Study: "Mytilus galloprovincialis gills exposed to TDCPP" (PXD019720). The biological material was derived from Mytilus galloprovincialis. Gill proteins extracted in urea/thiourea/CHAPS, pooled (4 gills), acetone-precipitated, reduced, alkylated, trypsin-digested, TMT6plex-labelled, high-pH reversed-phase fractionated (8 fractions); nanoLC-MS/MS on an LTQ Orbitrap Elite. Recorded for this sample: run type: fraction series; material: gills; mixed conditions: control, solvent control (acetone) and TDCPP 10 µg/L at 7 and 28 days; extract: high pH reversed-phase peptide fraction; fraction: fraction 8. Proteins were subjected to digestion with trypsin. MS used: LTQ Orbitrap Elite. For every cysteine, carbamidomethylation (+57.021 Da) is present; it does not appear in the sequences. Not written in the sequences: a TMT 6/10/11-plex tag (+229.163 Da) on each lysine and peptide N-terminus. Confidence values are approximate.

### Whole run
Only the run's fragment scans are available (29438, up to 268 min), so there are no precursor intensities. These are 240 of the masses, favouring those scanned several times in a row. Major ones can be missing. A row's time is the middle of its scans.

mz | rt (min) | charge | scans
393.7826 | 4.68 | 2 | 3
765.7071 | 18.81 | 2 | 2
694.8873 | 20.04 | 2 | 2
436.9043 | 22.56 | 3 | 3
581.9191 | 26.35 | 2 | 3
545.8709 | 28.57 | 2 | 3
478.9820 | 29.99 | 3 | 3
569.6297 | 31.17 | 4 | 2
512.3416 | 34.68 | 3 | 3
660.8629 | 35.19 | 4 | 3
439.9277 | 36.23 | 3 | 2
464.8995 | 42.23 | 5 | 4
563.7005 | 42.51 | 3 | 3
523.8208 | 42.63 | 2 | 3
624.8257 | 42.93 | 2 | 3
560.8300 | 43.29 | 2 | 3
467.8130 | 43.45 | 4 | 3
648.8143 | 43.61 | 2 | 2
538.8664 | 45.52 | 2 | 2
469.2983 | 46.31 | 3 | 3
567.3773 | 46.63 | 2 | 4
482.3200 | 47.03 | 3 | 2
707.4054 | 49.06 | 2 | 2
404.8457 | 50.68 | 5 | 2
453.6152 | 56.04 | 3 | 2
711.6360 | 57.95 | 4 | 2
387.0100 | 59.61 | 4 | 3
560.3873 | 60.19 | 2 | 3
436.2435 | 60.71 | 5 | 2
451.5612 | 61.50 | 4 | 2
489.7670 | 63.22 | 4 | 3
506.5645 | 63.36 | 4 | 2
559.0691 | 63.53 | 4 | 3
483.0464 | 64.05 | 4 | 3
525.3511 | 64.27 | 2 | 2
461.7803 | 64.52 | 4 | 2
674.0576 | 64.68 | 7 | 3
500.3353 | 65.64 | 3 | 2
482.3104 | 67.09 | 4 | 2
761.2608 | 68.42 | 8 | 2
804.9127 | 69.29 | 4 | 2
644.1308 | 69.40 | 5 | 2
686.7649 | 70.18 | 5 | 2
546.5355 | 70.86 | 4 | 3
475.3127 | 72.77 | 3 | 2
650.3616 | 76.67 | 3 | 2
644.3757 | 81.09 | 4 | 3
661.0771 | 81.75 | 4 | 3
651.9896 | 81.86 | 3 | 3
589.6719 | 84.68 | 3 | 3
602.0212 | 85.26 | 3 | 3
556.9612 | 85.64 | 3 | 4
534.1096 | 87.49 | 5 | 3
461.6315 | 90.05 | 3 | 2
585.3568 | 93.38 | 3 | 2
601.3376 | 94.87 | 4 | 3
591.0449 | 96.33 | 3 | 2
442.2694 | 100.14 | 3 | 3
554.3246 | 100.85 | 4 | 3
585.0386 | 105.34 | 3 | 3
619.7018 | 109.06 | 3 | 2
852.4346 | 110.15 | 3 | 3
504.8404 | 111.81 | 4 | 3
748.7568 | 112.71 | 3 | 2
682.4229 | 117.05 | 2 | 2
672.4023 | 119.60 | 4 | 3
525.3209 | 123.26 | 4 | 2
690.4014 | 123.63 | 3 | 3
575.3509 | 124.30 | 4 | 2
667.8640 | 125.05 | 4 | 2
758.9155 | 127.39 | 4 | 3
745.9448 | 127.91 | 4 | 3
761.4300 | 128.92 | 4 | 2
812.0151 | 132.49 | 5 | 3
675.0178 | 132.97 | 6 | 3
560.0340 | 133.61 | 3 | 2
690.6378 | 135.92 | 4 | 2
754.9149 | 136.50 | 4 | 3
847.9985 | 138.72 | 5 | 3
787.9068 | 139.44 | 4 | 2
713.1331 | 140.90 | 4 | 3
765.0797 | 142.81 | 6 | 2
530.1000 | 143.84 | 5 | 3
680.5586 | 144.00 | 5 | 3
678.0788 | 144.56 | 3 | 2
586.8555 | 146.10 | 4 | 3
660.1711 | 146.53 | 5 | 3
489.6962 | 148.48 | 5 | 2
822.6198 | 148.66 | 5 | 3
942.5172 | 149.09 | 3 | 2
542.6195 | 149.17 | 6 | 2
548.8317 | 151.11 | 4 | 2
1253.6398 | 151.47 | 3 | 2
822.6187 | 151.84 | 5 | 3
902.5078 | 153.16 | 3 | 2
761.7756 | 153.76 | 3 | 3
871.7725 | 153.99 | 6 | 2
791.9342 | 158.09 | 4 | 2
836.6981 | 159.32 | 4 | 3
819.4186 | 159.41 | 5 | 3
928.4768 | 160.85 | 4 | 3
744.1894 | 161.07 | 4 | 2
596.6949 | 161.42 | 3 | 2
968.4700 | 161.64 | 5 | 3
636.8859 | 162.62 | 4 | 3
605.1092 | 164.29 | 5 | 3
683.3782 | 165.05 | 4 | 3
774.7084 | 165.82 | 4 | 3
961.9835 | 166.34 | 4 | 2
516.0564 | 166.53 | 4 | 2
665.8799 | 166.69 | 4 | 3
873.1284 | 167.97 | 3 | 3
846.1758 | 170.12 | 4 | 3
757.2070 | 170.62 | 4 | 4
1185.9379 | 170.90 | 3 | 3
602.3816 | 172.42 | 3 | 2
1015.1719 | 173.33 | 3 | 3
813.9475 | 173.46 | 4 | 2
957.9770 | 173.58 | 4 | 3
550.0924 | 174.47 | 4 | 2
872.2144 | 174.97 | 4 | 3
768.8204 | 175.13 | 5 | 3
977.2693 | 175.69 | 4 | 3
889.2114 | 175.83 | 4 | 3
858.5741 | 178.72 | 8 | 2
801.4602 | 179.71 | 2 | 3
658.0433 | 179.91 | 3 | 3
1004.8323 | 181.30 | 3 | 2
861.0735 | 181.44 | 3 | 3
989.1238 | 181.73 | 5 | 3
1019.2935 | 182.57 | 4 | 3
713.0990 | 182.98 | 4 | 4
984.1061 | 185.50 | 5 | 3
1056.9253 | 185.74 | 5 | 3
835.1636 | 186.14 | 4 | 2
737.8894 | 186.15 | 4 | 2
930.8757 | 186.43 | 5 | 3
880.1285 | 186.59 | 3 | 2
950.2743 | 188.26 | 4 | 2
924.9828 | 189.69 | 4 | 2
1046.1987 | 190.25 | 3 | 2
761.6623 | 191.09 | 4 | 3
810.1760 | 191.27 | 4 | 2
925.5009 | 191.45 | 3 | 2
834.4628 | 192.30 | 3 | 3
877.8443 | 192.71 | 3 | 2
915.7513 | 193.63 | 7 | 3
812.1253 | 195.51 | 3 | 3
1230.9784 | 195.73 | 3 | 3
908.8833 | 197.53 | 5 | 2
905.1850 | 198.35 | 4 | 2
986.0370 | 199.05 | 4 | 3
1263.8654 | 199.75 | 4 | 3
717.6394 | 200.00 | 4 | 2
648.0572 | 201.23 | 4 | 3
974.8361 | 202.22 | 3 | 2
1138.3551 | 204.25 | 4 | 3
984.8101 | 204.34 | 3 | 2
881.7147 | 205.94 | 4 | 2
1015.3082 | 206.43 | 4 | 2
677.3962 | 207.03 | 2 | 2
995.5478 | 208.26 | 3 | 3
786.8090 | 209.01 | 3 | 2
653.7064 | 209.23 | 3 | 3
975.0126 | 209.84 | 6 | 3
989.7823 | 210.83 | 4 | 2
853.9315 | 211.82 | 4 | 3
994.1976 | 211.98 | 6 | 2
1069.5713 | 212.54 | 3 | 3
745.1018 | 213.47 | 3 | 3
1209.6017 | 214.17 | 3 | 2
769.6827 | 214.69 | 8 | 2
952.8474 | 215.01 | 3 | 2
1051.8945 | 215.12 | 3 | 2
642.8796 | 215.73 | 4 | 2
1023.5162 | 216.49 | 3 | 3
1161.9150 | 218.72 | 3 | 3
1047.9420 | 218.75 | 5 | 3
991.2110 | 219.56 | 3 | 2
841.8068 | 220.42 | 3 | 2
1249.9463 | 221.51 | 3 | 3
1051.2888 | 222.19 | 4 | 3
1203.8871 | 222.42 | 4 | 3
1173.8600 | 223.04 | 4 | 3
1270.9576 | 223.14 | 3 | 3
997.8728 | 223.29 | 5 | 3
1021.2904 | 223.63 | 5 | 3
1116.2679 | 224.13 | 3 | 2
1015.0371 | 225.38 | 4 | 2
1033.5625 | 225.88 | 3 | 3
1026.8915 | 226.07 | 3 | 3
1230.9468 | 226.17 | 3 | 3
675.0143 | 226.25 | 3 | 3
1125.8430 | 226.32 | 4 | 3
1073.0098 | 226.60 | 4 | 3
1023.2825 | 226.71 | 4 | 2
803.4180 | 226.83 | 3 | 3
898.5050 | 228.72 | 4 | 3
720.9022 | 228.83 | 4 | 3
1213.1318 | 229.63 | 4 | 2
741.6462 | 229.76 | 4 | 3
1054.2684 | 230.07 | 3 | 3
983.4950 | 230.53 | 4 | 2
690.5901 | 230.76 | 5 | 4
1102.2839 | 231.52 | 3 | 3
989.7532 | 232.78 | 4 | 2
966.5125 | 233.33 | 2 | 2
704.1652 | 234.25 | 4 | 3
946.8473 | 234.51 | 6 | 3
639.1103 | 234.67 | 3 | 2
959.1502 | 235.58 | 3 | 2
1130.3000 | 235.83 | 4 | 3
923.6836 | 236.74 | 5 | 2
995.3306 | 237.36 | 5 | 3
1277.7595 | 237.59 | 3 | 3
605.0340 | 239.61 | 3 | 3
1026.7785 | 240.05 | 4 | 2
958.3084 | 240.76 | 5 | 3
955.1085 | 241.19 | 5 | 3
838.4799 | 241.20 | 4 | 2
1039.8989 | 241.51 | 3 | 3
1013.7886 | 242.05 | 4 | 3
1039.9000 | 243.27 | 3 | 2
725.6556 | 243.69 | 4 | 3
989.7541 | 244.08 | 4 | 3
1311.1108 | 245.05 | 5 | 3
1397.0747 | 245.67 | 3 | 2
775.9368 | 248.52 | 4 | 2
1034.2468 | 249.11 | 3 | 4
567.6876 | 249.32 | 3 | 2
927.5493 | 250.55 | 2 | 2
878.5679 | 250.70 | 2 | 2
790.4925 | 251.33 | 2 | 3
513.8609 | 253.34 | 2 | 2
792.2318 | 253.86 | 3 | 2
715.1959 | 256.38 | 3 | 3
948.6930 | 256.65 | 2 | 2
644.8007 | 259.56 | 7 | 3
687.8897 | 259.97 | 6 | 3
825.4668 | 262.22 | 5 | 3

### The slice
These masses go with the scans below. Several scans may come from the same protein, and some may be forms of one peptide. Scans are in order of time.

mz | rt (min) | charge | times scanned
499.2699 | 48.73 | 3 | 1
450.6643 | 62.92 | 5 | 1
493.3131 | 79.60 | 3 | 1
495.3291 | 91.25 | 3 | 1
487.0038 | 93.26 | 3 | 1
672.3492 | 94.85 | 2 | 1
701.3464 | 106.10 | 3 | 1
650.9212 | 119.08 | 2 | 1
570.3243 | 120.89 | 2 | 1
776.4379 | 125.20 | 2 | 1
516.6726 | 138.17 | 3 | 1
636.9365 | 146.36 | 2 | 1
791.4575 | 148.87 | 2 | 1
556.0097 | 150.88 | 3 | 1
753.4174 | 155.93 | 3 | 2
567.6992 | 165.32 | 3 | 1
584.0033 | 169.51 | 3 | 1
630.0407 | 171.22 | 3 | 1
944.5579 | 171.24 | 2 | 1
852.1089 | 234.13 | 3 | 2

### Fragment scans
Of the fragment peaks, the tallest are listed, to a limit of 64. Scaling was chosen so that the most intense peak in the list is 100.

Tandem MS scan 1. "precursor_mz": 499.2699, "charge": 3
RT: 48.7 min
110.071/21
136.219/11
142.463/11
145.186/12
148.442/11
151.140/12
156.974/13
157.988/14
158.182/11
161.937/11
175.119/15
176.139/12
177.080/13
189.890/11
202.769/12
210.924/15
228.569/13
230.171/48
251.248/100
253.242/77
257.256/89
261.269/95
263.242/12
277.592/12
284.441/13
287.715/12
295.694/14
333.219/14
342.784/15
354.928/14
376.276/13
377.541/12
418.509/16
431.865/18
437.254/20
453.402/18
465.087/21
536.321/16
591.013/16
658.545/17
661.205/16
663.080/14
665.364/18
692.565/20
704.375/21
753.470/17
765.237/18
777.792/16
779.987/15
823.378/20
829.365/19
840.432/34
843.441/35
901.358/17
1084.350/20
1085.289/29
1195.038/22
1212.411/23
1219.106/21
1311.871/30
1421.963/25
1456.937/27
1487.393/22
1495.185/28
Assigned peaks: -
Suggested sequence: unassigned

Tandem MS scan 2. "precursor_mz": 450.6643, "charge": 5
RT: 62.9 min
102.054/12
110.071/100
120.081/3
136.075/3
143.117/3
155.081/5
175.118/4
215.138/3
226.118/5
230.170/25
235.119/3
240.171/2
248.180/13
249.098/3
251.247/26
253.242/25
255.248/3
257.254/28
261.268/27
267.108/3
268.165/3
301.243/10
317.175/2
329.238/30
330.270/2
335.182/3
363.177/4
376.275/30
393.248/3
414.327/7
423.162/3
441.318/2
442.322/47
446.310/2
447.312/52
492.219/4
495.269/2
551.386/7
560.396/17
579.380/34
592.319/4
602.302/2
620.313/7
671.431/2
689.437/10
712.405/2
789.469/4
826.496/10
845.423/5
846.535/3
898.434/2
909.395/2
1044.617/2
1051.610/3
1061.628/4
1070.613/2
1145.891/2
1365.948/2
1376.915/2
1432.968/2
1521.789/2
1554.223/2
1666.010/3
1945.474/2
Assigned peaks: 376.275: y1+ +K; 447.312: y2+ +A; 560.396: y3+ +L; 689.437: y4+ +E; 826.496: y5+ +H; 1051.610: y7+ +PQ; 329.238: b1+ +V; 442.322: b2+ +I; 579.380: b3+ +H; 846.535: b6+ +PGL; 1061.628: b8+ +QS; 712.405: b11++ +HPQ; 671.431: y4-H2O+; 301.243: a1+; 414.327: a2+; 551.386: a3+; 155.081: internal-PG; 226.118: internal-PQ; 235.119: internal-HP; 249.098: internal-HE-H2O; 267.108: internal-HE; 268.165: internal-PGL; 363.177: internal-HPQ; 492.219: internal-PQHE; 620.313: internal-PGLQSH; 102.054: imm. E; 110.071: imm. H; 230.170: intact tag
Suggested sequence: VIHPGLQSHPQHELAK (very high)
From: cystathionine gamma-lyase (AM593_02859, A0A3L5TR45)

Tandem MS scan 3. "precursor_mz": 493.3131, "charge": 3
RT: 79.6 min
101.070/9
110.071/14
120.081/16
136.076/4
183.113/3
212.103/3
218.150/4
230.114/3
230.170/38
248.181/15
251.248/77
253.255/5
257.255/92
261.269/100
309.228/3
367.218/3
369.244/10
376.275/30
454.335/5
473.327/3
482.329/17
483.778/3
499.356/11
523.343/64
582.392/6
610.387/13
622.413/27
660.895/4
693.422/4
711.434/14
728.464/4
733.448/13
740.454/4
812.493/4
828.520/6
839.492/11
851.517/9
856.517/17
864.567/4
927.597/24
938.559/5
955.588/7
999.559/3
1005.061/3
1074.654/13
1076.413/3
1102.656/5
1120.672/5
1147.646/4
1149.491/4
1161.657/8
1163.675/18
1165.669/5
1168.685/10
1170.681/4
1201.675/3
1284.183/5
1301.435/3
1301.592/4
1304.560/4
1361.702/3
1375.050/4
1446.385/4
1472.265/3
Assigned peaks: 376.275: y1+ +K; 523.343: y2+ +F; 622.413: y3+ +V; 851.517: y5+ +TQ; 499.356: b2+ +RL; 728.464: b4+ +QT; 856.517: b5+ +Q; 955.588: b6+ +V; 1102.656: b7+ +F; 733.448: y4-NH3+; 1074.654: y7-H2O+; 482.329: b2-NH3+; 610.387: b3-NH3+; 711.434: b4-NH3+; 839.492: b5-NH3+; 938.559: b6-NH3+; 828.520: a5+; 927.597: a6+; 101.070: imm. Q; 120.081: imm. F; 230.170: intact tag
Suggested sequence: RLQTQVFK (very high)
From: Small ribosomal subunit protein uS4 (MGAL_10B044863, A0A8B6H5I1)

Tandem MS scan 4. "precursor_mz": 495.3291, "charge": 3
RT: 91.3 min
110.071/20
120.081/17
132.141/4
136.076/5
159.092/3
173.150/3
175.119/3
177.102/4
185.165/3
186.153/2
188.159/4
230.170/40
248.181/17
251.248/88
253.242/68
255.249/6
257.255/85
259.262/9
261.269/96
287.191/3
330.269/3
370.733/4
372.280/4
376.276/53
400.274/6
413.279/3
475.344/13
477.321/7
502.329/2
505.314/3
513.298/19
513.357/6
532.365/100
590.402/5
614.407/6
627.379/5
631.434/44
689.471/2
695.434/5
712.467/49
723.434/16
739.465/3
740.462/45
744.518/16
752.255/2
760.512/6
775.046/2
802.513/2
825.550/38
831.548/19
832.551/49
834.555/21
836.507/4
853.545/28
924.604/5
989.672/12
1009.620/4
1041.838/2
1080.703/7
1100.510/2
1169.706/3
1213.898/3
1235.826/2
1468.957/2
Assigned peaks: 376.276: y1+ +K; 475.344: y2+ +V; 532.365: y3+ +G; 631.434: y4+ +V; 744.518: y5+ +L; 627.379: b4+; 740.462: b5+ +L; 370.733: b5++; 853.545: b6+ +L; 614.407: y4-NH3+; 1080.703: y9-H2O+; 513.298: b3-NH3+; 723.434: b5-NH3+; 502.329: a3+; 712.467: a5+; 825.550: a6+; 230.170: intact tag
Suggested sequence: RGSPLLVGVK (very high)
From: glutamine--fructose-6-phosphate transaminase (isomerizing) (MGAL_10B021185, A0A8B6F0E5)

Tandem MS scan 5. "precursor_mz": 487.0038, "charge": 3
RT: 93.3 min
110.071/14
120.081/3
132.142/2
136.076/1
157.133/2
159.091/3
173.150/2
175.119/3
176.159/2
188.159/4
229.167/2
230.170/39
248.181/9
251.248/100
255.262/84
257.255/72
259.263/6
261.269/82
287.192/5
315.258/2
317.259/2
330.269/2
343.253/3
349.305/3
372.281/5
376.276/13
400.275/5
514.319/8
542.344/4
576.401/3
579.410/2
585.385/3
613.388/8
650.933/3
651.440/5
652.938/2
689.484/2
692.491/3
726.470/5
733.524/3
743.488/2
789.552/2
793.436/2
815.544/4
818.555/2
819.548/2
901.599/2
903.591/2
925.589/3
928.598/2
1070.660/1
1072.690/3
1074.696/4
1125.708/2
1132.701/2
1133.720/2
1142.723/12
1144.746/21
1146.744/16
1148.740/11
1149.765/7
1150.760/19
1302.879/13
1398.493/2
Assigned peaks: 376.276: y1+ +K; 287.192: b1+ +G; 400.275: b2+ +I; 514.319: b3+ +N; 613.388: b4+ +V; 726.470: b5+ +L; 372.281: a2+; 230.170: intact tag
Suggested sequence: GINVLKK (high)
From: Dynein axonemal light chain 1 (MGAL_10B006083, A0A8B6GI86)

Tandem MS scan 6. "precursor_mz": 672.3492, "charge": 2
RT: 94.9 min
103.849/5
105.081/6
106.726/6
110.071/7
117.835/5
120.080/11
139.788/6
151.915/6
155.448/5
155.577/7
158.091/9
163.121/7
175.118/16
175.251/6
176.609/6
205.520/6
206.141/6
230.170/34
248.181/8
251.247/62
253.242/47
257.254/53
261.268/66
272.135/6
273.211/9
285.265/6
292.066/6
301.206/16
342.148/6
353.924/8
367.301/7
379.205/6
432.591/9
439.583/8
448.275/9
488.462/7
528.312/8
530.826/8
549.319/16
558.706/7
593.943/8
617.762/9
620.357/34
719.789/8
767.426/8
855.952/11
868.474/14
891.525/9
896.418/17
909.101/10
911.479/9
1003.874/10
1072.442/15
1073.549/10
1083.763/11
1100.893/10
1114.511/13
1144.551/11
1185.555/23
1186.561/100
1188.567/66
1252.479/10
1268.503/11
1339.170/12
Assigned peaks: 175.118: y1+ +R; 896.418: y9+; 301.206: b1+ +A; 448.275: b2+ +F; 549.319: b3+ +T; 620.357: b4+ +A; 767.426: b5+ +F; 911.479: b7+ +SG; 158.091: y1-NH3+; 272.135: y2-NH3+; 273.211: a1+; 120.080: imm. F; 230.170: intact tag
Suggested sequence: AFTAFSGSGNR (very high)
From: Ubiquitin fusion degradation protein 1 (MGAL_10B074245, A0A8B6GXN4)

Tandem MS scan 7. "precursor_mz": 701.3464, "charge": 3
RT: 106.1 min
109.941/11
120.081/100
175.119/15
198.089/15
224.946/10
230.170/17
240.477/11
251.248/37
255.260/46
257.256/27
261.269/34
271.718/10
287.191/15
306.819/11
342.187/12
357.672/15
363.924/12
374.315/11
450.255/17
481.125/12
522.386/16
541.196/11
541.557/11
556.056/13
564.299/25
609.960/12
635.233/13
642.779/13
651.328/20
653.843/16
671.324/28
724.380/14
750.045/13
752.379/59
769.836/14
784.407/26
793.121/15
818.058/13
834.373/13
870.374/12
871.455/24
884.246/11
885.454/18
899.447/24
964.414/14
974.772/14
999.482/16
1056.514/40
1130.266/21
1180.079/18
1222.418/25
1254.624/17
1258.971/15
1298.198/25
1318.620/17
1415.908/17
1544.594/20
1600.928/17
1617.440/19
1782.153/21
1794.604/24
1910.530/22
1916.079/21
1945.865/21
Assigned peaks: 175.119: y1+ +R; 671.324: y6+; 784.407: y7+ +L; 885.454: y8+ +T; 1056.514: y10+ +GN; 287.191: b1+ +G; 450.255: b2+ +Y; 564.299: b3+ +N; 651.328: b4+ +S; 752.379: b5+ +T; 899.447: b6+ +F; 1318.620: b10+; 724.380: a5+; 871.455: a6+; 120.081: imm. F; 230.170: intact tag
Suggested sequence: GYNSTFFGNTLQSGSHR (very high)
From: Uncharacterized protein (MGAL_10B025050, A0A8B6DXL8)

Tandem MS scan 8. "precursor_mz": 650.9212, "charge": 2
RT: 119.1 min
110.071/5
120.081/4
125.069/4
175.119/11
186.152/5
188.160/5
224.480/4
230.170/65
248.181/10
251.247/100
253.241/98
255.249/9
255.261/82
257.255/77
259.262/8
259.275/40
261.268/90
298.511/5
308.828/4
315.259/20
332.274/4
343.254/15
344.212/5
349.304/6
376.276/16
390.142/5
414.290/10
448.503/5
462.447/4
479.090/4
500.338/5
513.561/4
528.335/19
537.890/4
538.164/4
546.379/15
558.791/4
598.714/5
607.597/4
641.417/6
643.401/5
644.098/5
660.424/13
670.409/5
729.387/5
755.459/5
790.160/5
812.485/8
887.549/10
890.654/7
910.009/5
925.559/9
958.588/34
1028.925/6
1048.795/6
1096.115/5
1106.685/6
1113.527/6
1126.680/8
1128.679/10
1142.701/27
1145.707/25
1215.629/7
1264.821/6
Assigned peaks: 376.276: y1+ +K; 546.379: y3+ +GL; 660.424: y4+ +N; 887.549: y6+ +NL; 958.588: y7+ +A; 343.254: b1+ +I; 414.290: b2+ +A; 528.335: b3+ +N; 641.417: b4+ +L; 755.459: b5+ +N; 812.485: b6+ +G; 925.559: b7+ +L; 643.401: y4-NH3+; 315.259: a1+; 500.338: a3+; 230.170: intact tag
Suggested sequence: IANLNGLK (very high)
From: Dynein axonemal light chain 1 (MGAL_10B006083, A0A8B6GI86)

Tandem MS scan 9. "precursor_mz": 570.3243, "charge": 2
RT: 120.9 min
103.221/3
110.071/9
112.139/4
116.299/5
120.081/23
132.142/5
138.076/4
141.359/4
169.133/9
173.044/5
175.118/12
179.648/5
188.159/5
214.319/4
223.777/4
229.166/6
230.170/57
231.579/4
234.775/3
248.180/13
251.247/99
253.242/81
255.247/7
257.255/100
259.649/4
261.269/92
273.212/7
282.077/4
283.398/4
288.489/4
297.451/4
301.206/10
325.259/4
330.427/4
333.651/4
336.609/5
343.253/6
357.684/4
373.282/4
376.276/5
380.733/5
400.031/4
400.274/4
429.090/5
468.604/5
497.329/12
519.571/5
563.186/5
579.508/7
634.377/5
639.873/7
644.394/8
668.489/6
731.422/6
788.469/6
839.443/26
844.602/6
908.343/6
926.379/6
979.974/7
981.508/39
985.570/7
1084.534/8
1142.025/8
Assigned peaks: 175.118: y1+ +R; 839.443: y7+; 301.206: b1+ +A; 497.329: b3+ +PV; 644.394: b4+ +F; 731.422: b5+ +S; 273.212: a1+; 120.081: imm. F; 230.170: intact tag
Suggested sequence: APVFSFSR (high)
From: Multifunctional protein CAD (MGAL_10B027327, A0A8B6FPV1)

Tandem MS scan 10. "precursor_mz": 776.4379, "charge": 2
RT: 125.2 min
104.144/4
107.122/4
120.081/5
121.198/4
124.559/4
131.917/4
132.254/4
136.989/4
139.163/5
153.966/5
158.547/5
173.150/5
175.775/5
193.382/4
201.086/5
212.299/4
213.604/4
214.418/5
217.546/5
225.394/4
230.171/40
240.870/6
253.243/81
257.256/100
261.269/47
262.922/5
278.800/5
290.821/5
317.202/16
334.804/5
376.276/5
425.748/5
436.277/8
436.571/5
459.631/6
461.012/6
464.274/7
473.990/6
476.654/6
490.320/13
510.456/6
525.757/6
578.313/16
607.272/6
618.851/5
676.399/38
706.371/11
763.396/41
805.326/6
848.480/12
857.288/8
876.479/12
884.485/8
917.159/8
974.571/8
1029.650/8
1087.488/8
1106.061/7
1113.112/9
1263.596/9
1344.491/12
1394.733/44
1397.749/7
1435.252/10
Assigned peaks: 376.276: y1+ +K; 490.320: y2+ +N; 676.399: y3+ +W; 974.571: y6+ +QGI; 317.202: b1+ +S; 464.274: b2+ +F; 578.313: b3+ +N; 706.371: b4+ +Q; 763.396: b5+ +G; 876.479: b6+ +I; 436.277: a2+; 848.480: a6+; 120.081: imm. F; 230.171: intact tag
Suggested sequence: SFNQGIWNK (very high)
From: Uncharacterized protein (MGAL_10B079475, A0A8B6GZT6)

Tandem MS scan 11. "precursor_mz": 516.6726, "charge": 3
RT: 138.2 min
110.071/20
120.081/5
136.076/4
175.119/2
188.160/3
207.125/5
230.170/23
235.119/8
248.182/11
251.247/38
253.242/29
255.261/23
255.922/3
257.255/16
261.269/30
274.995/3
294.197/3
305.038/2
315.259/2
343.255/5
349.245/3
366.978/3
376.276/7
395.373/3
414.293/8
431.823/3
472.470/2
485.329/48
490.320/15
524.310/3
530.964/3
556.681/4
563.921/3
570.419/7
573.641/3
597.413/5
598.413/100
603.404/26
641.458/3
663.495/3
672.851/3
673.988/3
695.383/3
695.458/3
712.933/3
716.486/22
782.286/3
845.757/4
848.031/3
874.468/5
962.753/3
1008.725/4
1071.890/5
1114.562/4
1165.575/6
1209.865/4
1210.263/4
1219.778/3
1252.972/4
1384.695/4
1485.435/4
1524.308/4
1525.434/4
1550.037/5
Assigned peaks: 376.276: y1+ +K; 490.320: y2+ +N; 603.404: y3+ +L; 716.486: y4+ +L; 343.255: b1+ +L; 414.293: b2+ +A; 485.329: b3+ +A; 598.413: b4+ +L; 315.259: a1+; 570.419: a4+; 207.125: internal-PH-CO; 235.119: internal-PH; 110.071: imm. H; 230.170: intact tag
Suggested sequence: LAALPHLLNK (very high)
From: Uncharacterized protein (MGAL_10B088631, A0A8B6DYA7)

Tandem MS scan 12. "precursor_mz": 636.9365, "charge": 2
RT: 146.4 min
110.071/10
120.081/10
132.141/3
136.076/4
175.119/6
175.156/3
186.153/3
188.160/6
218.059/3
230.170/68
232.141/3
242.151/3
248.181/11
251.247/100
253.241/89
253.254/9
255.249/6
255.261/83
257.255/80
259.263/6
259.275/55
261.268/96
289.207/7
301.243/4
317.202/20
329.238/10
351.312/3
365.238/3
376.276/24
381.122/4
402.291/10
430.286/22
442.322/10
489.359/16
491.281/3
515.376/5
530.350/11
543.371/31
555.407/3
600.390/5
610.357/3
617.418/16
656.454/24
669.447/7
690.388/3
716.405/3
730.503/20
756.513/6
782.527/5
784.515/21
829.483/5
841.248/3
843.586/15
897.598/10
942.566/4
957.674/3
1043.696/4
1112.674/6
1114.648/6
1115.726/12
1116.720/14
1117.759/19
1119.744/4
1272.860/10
Assigned peaks: 376.276: y1+ +K; 489.359: y2+ +L; 617.418: y3+ +Q; 730.503: y4+ +L; 843.586: y5+ +L; 317.202: b1+ +S; 430.286: b2+ +I; 543.371: b3+ +L; 656.454: b4+ +L; 784.515: b5+ +Q; 897.598: b6+ +L; 600.390: y3-NH3+; 289.207: a1+; 402.291: a2+; 515.376: a3+; 756.513: a5+; 1272.860: prec+; 230.170: intact tag
Suggested sequence: SILLQLK (high)
From: Clathrin light chain (MGAL_10B073122, A0A8B6DB95)

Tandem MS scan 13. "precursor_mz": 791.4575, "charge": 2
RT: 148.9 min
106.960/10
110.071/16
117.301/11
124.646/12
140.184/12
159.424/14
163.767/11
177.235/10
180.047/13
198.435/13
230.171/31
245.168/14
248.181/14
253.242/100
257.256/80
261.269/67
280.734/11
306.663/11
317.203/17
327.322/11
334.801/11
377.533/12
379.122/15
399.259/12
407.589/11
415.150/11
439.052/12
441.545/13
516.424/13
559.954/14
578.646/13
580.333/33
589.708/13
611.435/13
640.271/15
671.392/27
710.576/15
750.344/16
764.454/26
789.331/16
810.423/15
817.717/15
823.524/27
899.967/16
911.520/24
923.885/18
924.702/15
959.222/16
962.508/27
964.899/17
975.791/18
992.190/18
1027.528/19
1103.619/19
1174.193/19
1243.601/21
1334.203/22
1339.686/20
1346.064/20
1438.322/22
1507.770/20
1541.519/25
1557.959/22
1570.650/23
Assigned peaks: 764.454: y5+; 911.520: y6+ +F; 317.203: b1+ +S; 671.392: b5+; 962.508: b8+ +FGS; 230.171: intact tag
Suggested sequence: SSPGLFGSIMK (high)
From: Uncharacterized protein (MGAL_10B025606, A0A8B6HJK9)

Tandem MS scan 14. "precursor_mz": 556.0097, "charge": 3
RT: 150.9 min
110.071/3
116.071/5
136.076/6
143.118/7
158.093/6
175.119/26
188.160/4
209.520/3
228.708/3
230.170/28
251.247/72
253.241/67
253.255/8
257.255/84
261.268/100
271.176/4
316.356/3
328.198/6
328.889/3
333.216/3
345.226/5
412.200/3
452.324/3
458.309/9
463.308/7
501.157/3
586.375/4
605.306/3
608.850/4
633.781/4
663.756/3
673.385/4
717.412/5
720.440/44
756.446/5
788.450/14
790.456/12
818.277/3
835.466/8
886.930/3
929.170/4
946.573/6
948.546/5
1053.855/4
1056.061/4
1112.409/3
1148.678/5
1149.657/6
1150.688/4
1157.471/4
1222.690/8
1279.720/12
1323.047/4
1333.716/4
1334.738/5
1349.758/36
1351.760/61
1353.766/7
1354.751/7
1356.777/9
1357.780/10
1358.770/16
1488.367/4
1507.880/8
Assigned peaks: 175.119: y1+ +R; 345.226: y3+ +GL; 458.309: y4+ +L; 720.440: y6+ +YV; 835.466: y7+ +D; 948.546: y8+ +L; 946.573: b4+; 158.093: y1-NH3+; 271.176: y2-NH3+; 328.198: y3-NH3+; 333.216: a1+; 136.076: imm. Y; 230.170: intact tag
Suggested sequence: MKLDYVLGLR (very high)
From: Small ribosomal subunit protein uS4 (MGAL_10B044863, A0A8B6H5I1)

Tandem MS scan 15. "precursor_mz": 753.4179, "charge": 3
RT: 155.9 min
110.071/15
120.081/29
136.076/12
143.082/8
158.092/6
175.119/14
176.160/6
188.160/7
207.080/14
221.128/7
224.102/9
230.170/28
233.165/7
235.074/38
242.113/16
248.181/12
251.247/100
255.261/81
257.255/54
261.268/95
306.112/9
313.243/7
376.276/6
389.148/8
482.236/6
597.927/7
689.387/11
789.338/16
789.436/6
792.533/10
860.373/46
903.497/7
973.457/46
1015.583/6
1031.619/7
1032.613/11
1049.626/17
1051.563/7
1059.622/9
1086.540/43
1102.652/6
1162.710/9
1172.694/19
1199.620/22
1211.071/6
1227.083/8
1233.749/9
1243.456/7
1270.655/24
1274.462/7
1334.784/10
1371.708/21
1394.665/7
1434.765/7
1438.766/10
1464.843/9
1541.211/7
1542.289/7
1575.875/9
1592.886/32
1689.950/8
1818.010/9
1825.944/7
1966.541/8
Assigned peaks: 175.119: y1+ +R; 482.236: y4+ +YGS; 789.338: y6+ +CF; 860.373: y7+ +A; 973.457: y8+ +I; 1086.540: y9+ +L; 1199.620: y10+ +L; 1270.655: y11+ +A; 1371.708: y12+ +T; 1059.622: b6+; 1172.694: b7+ +L; 158.092: y1-NH3+; 1031.619: a6+; 120.081: imm. F; 136.076: imm. Y; 230.170: intact tag
Suggested sequence: DKGQTALLIACFYGSR (very high)
From: RING-type E3 ubiquitin transferase (MGAL_10B063918, A0A8B6CCB1)

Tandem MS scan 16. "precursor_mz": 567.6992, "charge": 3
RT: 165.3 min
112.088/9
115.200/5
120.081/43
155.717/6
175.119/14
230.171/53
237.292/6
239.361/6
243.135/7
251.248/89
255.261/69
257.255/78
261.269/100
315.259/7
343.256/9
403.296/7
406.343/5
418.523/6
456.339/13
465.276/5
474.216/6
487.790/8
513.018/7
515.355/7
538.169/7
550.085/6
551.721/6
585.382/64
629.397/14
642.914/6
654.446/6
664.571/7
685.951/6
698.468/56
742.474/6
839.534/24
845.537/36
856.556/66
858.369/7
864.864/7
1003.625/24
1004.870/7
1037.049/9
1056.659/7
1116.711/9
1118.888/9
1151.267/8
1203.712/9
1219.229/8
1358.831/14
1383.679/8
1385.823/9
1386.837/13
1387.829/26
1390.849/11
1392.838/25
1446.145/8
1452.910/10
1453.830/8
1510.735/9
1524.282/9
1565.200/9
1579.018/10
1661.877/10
Assigned peaks: 175.119: y1+ +R; 856.556: y5+; 1003.625: y6+ +F; 1116.711: y7+ +L; 1358.831: y9+ +LE; 343.256: b1+ +L; 456.339: b2+ +L; 585.382: b3+ +E; 698.468: b4+ +L; 845.537: b5+ +F; 515.355: y2-NH3+; 629.397: y3-NH3+; 742.474: y4-NH3+; 839.534: y5-NH3+; 315.259: a1+; 112.088: imm. R-NH3; 120.081: imm. F; 230.171: intact tag
Suggested sequence: LLELFPLNKR (very high)
From: W2 domain-containing protein (MGAL_10B054127, A0A8B6D9H8)

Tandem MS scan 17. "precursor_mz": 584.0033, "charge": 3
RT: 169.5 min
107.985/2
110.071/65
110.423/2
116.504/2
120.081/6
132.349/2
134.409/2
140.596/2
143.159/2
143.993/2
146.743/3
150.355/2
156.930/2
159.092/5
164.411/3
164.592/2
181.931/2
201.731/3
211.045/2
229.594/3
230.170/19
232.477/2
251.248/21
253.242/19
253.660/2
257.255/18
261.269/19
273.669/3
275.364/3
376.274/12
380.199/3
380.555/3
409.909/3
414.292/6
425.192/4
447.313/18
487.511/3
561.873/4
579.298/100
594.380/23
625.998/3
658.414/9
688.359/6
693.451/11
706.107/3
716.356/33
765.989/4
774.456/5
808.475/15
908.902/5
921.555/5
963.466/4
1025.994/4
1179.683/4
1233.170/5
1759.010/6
Assigned peaks: 376.274: y1+ +K; 447.313: y2+ +A; 594.380: y3+ +F; 693.451: y4+ +V; 808.475: y5+ +D; 921.555: y6+ +I; 579.298: b3+ +SFD; 716.356: b4+ +H; 688.359: a4+; 110.071: imm. H; 120.081: imm. F; 230.170: intact tag
Suggested sequence: SFDHLIDVFAK (very high)
From: Annexin (MGAL_10B044679, A0A8B6DAC4)

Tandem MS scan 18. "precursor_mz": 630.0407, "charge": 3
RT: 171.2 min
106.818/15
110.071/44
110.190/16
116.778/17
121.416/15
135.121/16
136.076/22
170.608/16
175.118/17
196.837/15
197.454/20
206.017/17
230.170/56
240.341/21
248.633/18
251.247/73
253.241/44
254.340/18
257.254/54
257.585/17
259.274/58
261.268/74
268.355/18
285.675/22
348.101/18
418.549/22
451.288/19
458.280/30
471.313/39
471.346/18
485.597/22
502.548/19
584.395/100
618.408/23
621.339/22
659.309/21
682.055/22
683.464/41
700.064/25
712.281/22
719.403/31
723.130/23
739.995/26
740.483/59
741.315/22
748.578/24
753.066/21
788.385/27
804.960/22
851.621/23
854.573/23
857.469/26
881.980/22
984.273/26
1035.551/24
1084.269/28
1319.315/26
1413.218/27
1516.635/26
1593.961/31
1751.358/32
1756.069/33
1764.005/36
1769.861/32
Assigned peaks: 175.118: y1+ +R; 719.403: y7+; 1035.551: y10+ +TNT; 471.313: b3+ +GAL; 584.395: b4+ +I; 683.464: b5+ +V; 740.483: b6+ +G; 458.280: y4-H2O+; 230.170: intact tag
Suggested sequence: GALIVGITNTVGSTISR (high)
From: glutamine--fructose-6-phosphate transaminase (isomerizing) (MGAL_10B021185, A0A8B6F0E5)

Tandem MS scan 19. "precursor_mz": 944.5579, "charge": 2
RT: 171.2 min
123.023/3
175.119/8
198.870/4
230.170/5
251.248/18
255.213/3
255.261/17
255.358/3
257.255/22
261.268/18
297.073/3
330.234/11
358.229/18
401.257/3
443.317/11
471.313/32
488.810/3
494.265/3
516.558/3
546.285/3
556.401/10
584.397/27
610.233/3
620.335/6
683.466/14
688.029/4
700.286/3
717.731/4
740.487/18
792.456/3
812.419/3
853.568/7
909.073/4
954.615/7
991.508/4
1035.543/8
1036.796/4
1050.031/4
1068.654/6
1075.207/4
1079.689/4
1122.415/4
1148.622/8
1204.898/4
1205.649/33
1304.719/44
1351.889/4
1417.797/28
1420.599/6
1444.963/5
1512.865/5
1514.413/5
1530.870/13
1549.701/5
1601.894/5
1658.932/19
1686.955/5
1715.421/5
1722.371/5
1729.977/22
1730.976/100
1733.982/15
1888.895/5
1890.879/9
Same neutral mass as scan 18, at another charge and at about the same time. Shared peaks include that scan's b3+, b4+, b5+, b6+, y1+ and y10+.
Assigned peaks: 175.119: y1+ +R; 620.335: y6+; 1035.543: y10+; 1148.622: y11+ +I; 1205.649: y12+ +G; 1304.719: y13+ +V; 1417.797: y14+ +I; 1530.870: y15+ +L; 358.229: b2+ +GA; 471.313: b3+ +L; 584.397: b4+ +I; 683.466: b5+ +V; 740.487: b6+ +G; 853.568: b7+ +I; 954.615: b8+ +T; 1068.654: b9+ +N; 546.285: y5-NH3+; 1512.865: y15-H2O+; 792.456: y16-H2O++; 330.234: a2+; 443.317: a3+; 556.401: a4+; 230.170: intact tag
Suggested sequence: GALIVGITNTVGSTISR (very high)
From: glutamine--fructose-6-phosphate transaminase (isomerizing) (MGAL_10B021185, A0A8B6F0E5)

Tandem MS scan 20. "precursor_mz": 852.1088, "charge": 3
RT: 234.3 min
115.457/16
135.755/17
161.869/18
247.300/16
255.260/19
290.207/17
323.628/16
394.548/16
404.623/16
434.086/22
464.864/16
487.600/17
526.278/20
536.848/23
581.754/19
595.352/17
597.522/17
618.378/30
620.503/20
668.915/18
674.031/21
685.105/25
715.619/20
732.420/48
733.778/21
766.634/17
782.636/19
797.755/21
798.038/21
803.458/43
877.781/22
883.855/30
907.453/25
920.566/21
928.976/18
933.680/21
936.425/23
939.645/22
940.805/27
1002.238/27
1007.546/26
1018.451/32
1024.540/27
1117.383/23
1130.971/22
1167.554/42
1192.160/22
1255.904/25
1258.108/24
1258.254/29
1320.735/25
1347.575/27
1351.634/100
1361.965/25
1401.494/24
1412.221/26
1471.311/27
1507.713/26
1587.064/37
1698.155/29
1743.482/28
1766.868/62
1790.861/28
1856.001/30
Assigned peaks: 1167.554: y9+; 1351.634: y11+ +PS; 618.378: b3+ +FLQ; 732.420: b4+ +N; 803.458: b5+ +A; 1007.546: b7+ +FG
Suggested sequence: FLQNAFGPVPSPFDCFLVNR (high)
From: cystathionine gamma-lyase (AM593_02859, A0A3L5TR45)

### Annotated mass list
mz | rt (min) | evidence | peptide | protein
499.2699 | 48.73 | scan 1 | unlabelled | -
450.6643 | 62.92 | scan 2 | VIHPGLQSHPQHELAK | cystathionine gamma-lyase (A0A3L5TR45)
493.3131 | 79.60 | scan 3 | RLQTQVFK | Small ribosomal subunit protein uS4 (A0A8B6H5I1)
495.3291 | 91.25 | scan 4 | RGSPLLVGVK | glutamine--fructose-6-phosphate transaminase (isomerizing) (A0A8B6F0E5)
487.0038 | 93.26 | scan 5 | GINVLKK | Dynein axonemal light chain 1 (A0A8B6GI86)
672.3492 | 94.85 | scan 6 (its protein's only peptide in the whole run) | AFTAFSGSGNR | Ubiquitin fusion degradation protein 1 (A0A8B6GXN4) (rests on one peptide)
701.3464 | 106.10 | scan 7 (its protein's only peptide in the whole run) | GYNSTFFGNTLQSGSHR | Uncharacterized protein (A0A8B6DXL8) (rests on one peptide)
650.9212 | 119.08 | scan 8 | IANLNGLK | Dynein axonemal light chain 1 (A0A8B6GI86)
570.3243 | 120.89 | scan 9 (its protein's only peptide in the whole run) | APVFSFSR | Multifunctional protein CAD (A0A8B6FPV1) (rests on one peptide)
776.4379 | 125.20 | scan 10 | SFNQGIWNK | Uncharacterized protein (A0A8B6GZT6)
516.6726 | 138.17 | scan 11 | LAALPHLLNK | Uncharacterized protein (A0A8B6DYA7)
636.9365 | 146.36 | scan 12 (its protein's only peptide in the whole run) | SILLQLK | Clathrin light chain (A0A8B6DB95) (rests on one peptide)
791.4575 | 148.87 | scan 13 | SSPGLFGSIMK | Uncharacterized protein (A0A8B6HJK9)
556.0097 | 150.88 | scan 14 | MKLDYVLGLR | Small ribosomal subunit protein uS4 (A0A8B6H5I1)
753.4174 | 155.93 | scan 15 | DKGQTALLIACFYGSR | RING-type E3 ubiquitin transferase (A0A8B6CCB1)
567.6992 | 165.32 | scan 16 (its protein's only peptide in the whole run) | LLELFPLNKR | W2 domain-containing protein (A0A8B6D9H8) (rests on one peptide)
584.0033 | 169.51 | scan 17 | SFDHLIDVFAK | Annexin (A0A8B6DAC4)
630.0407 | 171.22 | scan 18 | GALIVGITNTVGSTISR | glutamine--fructose-6-phosphate transaminase (isomerizing) (A0A8B6F0E5)
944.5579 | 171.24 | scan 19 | GALIVGITNTVGSTISR | glutamine--fructose-6-phosphate transaminase (isomerizing) (A0A8B6F0E5)
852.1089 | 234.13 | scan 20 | FLQNAFGPVPSPFDCFLVNR | cystathionine gamma-lyase (A0A3L5TR45)

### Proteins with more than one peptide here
- Scans 2 and 20: 2 peptides of cystathionine gamma-lyase (AM593_02859, A0A3L5TR45). These scans cover residues 173-192 and 224-239 of its 335 residues.
- Scans 3 and 14: 2 peptides of Small ribosomal subunit protein uS4 (MGAL_10B044863, A0A8B6H5I1). These scans cover residues 91-100 and 108-115 of its 190 residues.
- Scans 4, 18 and 19: 2 peptides of glutamine--fructose-6-phosphate transaminase (isomerizing) (MGAL_10B021185, A0A8B6F0E5). These scans cover residues 35-44 and 281-297 of its 524 residues.
- Scans 5 and 8: 2 peptides of Dynein axonemal light chain 1 (MGAL_10B006083, A0A8B6GI86). These scans cover residues 64-71 and 111-117 of its 190 residues.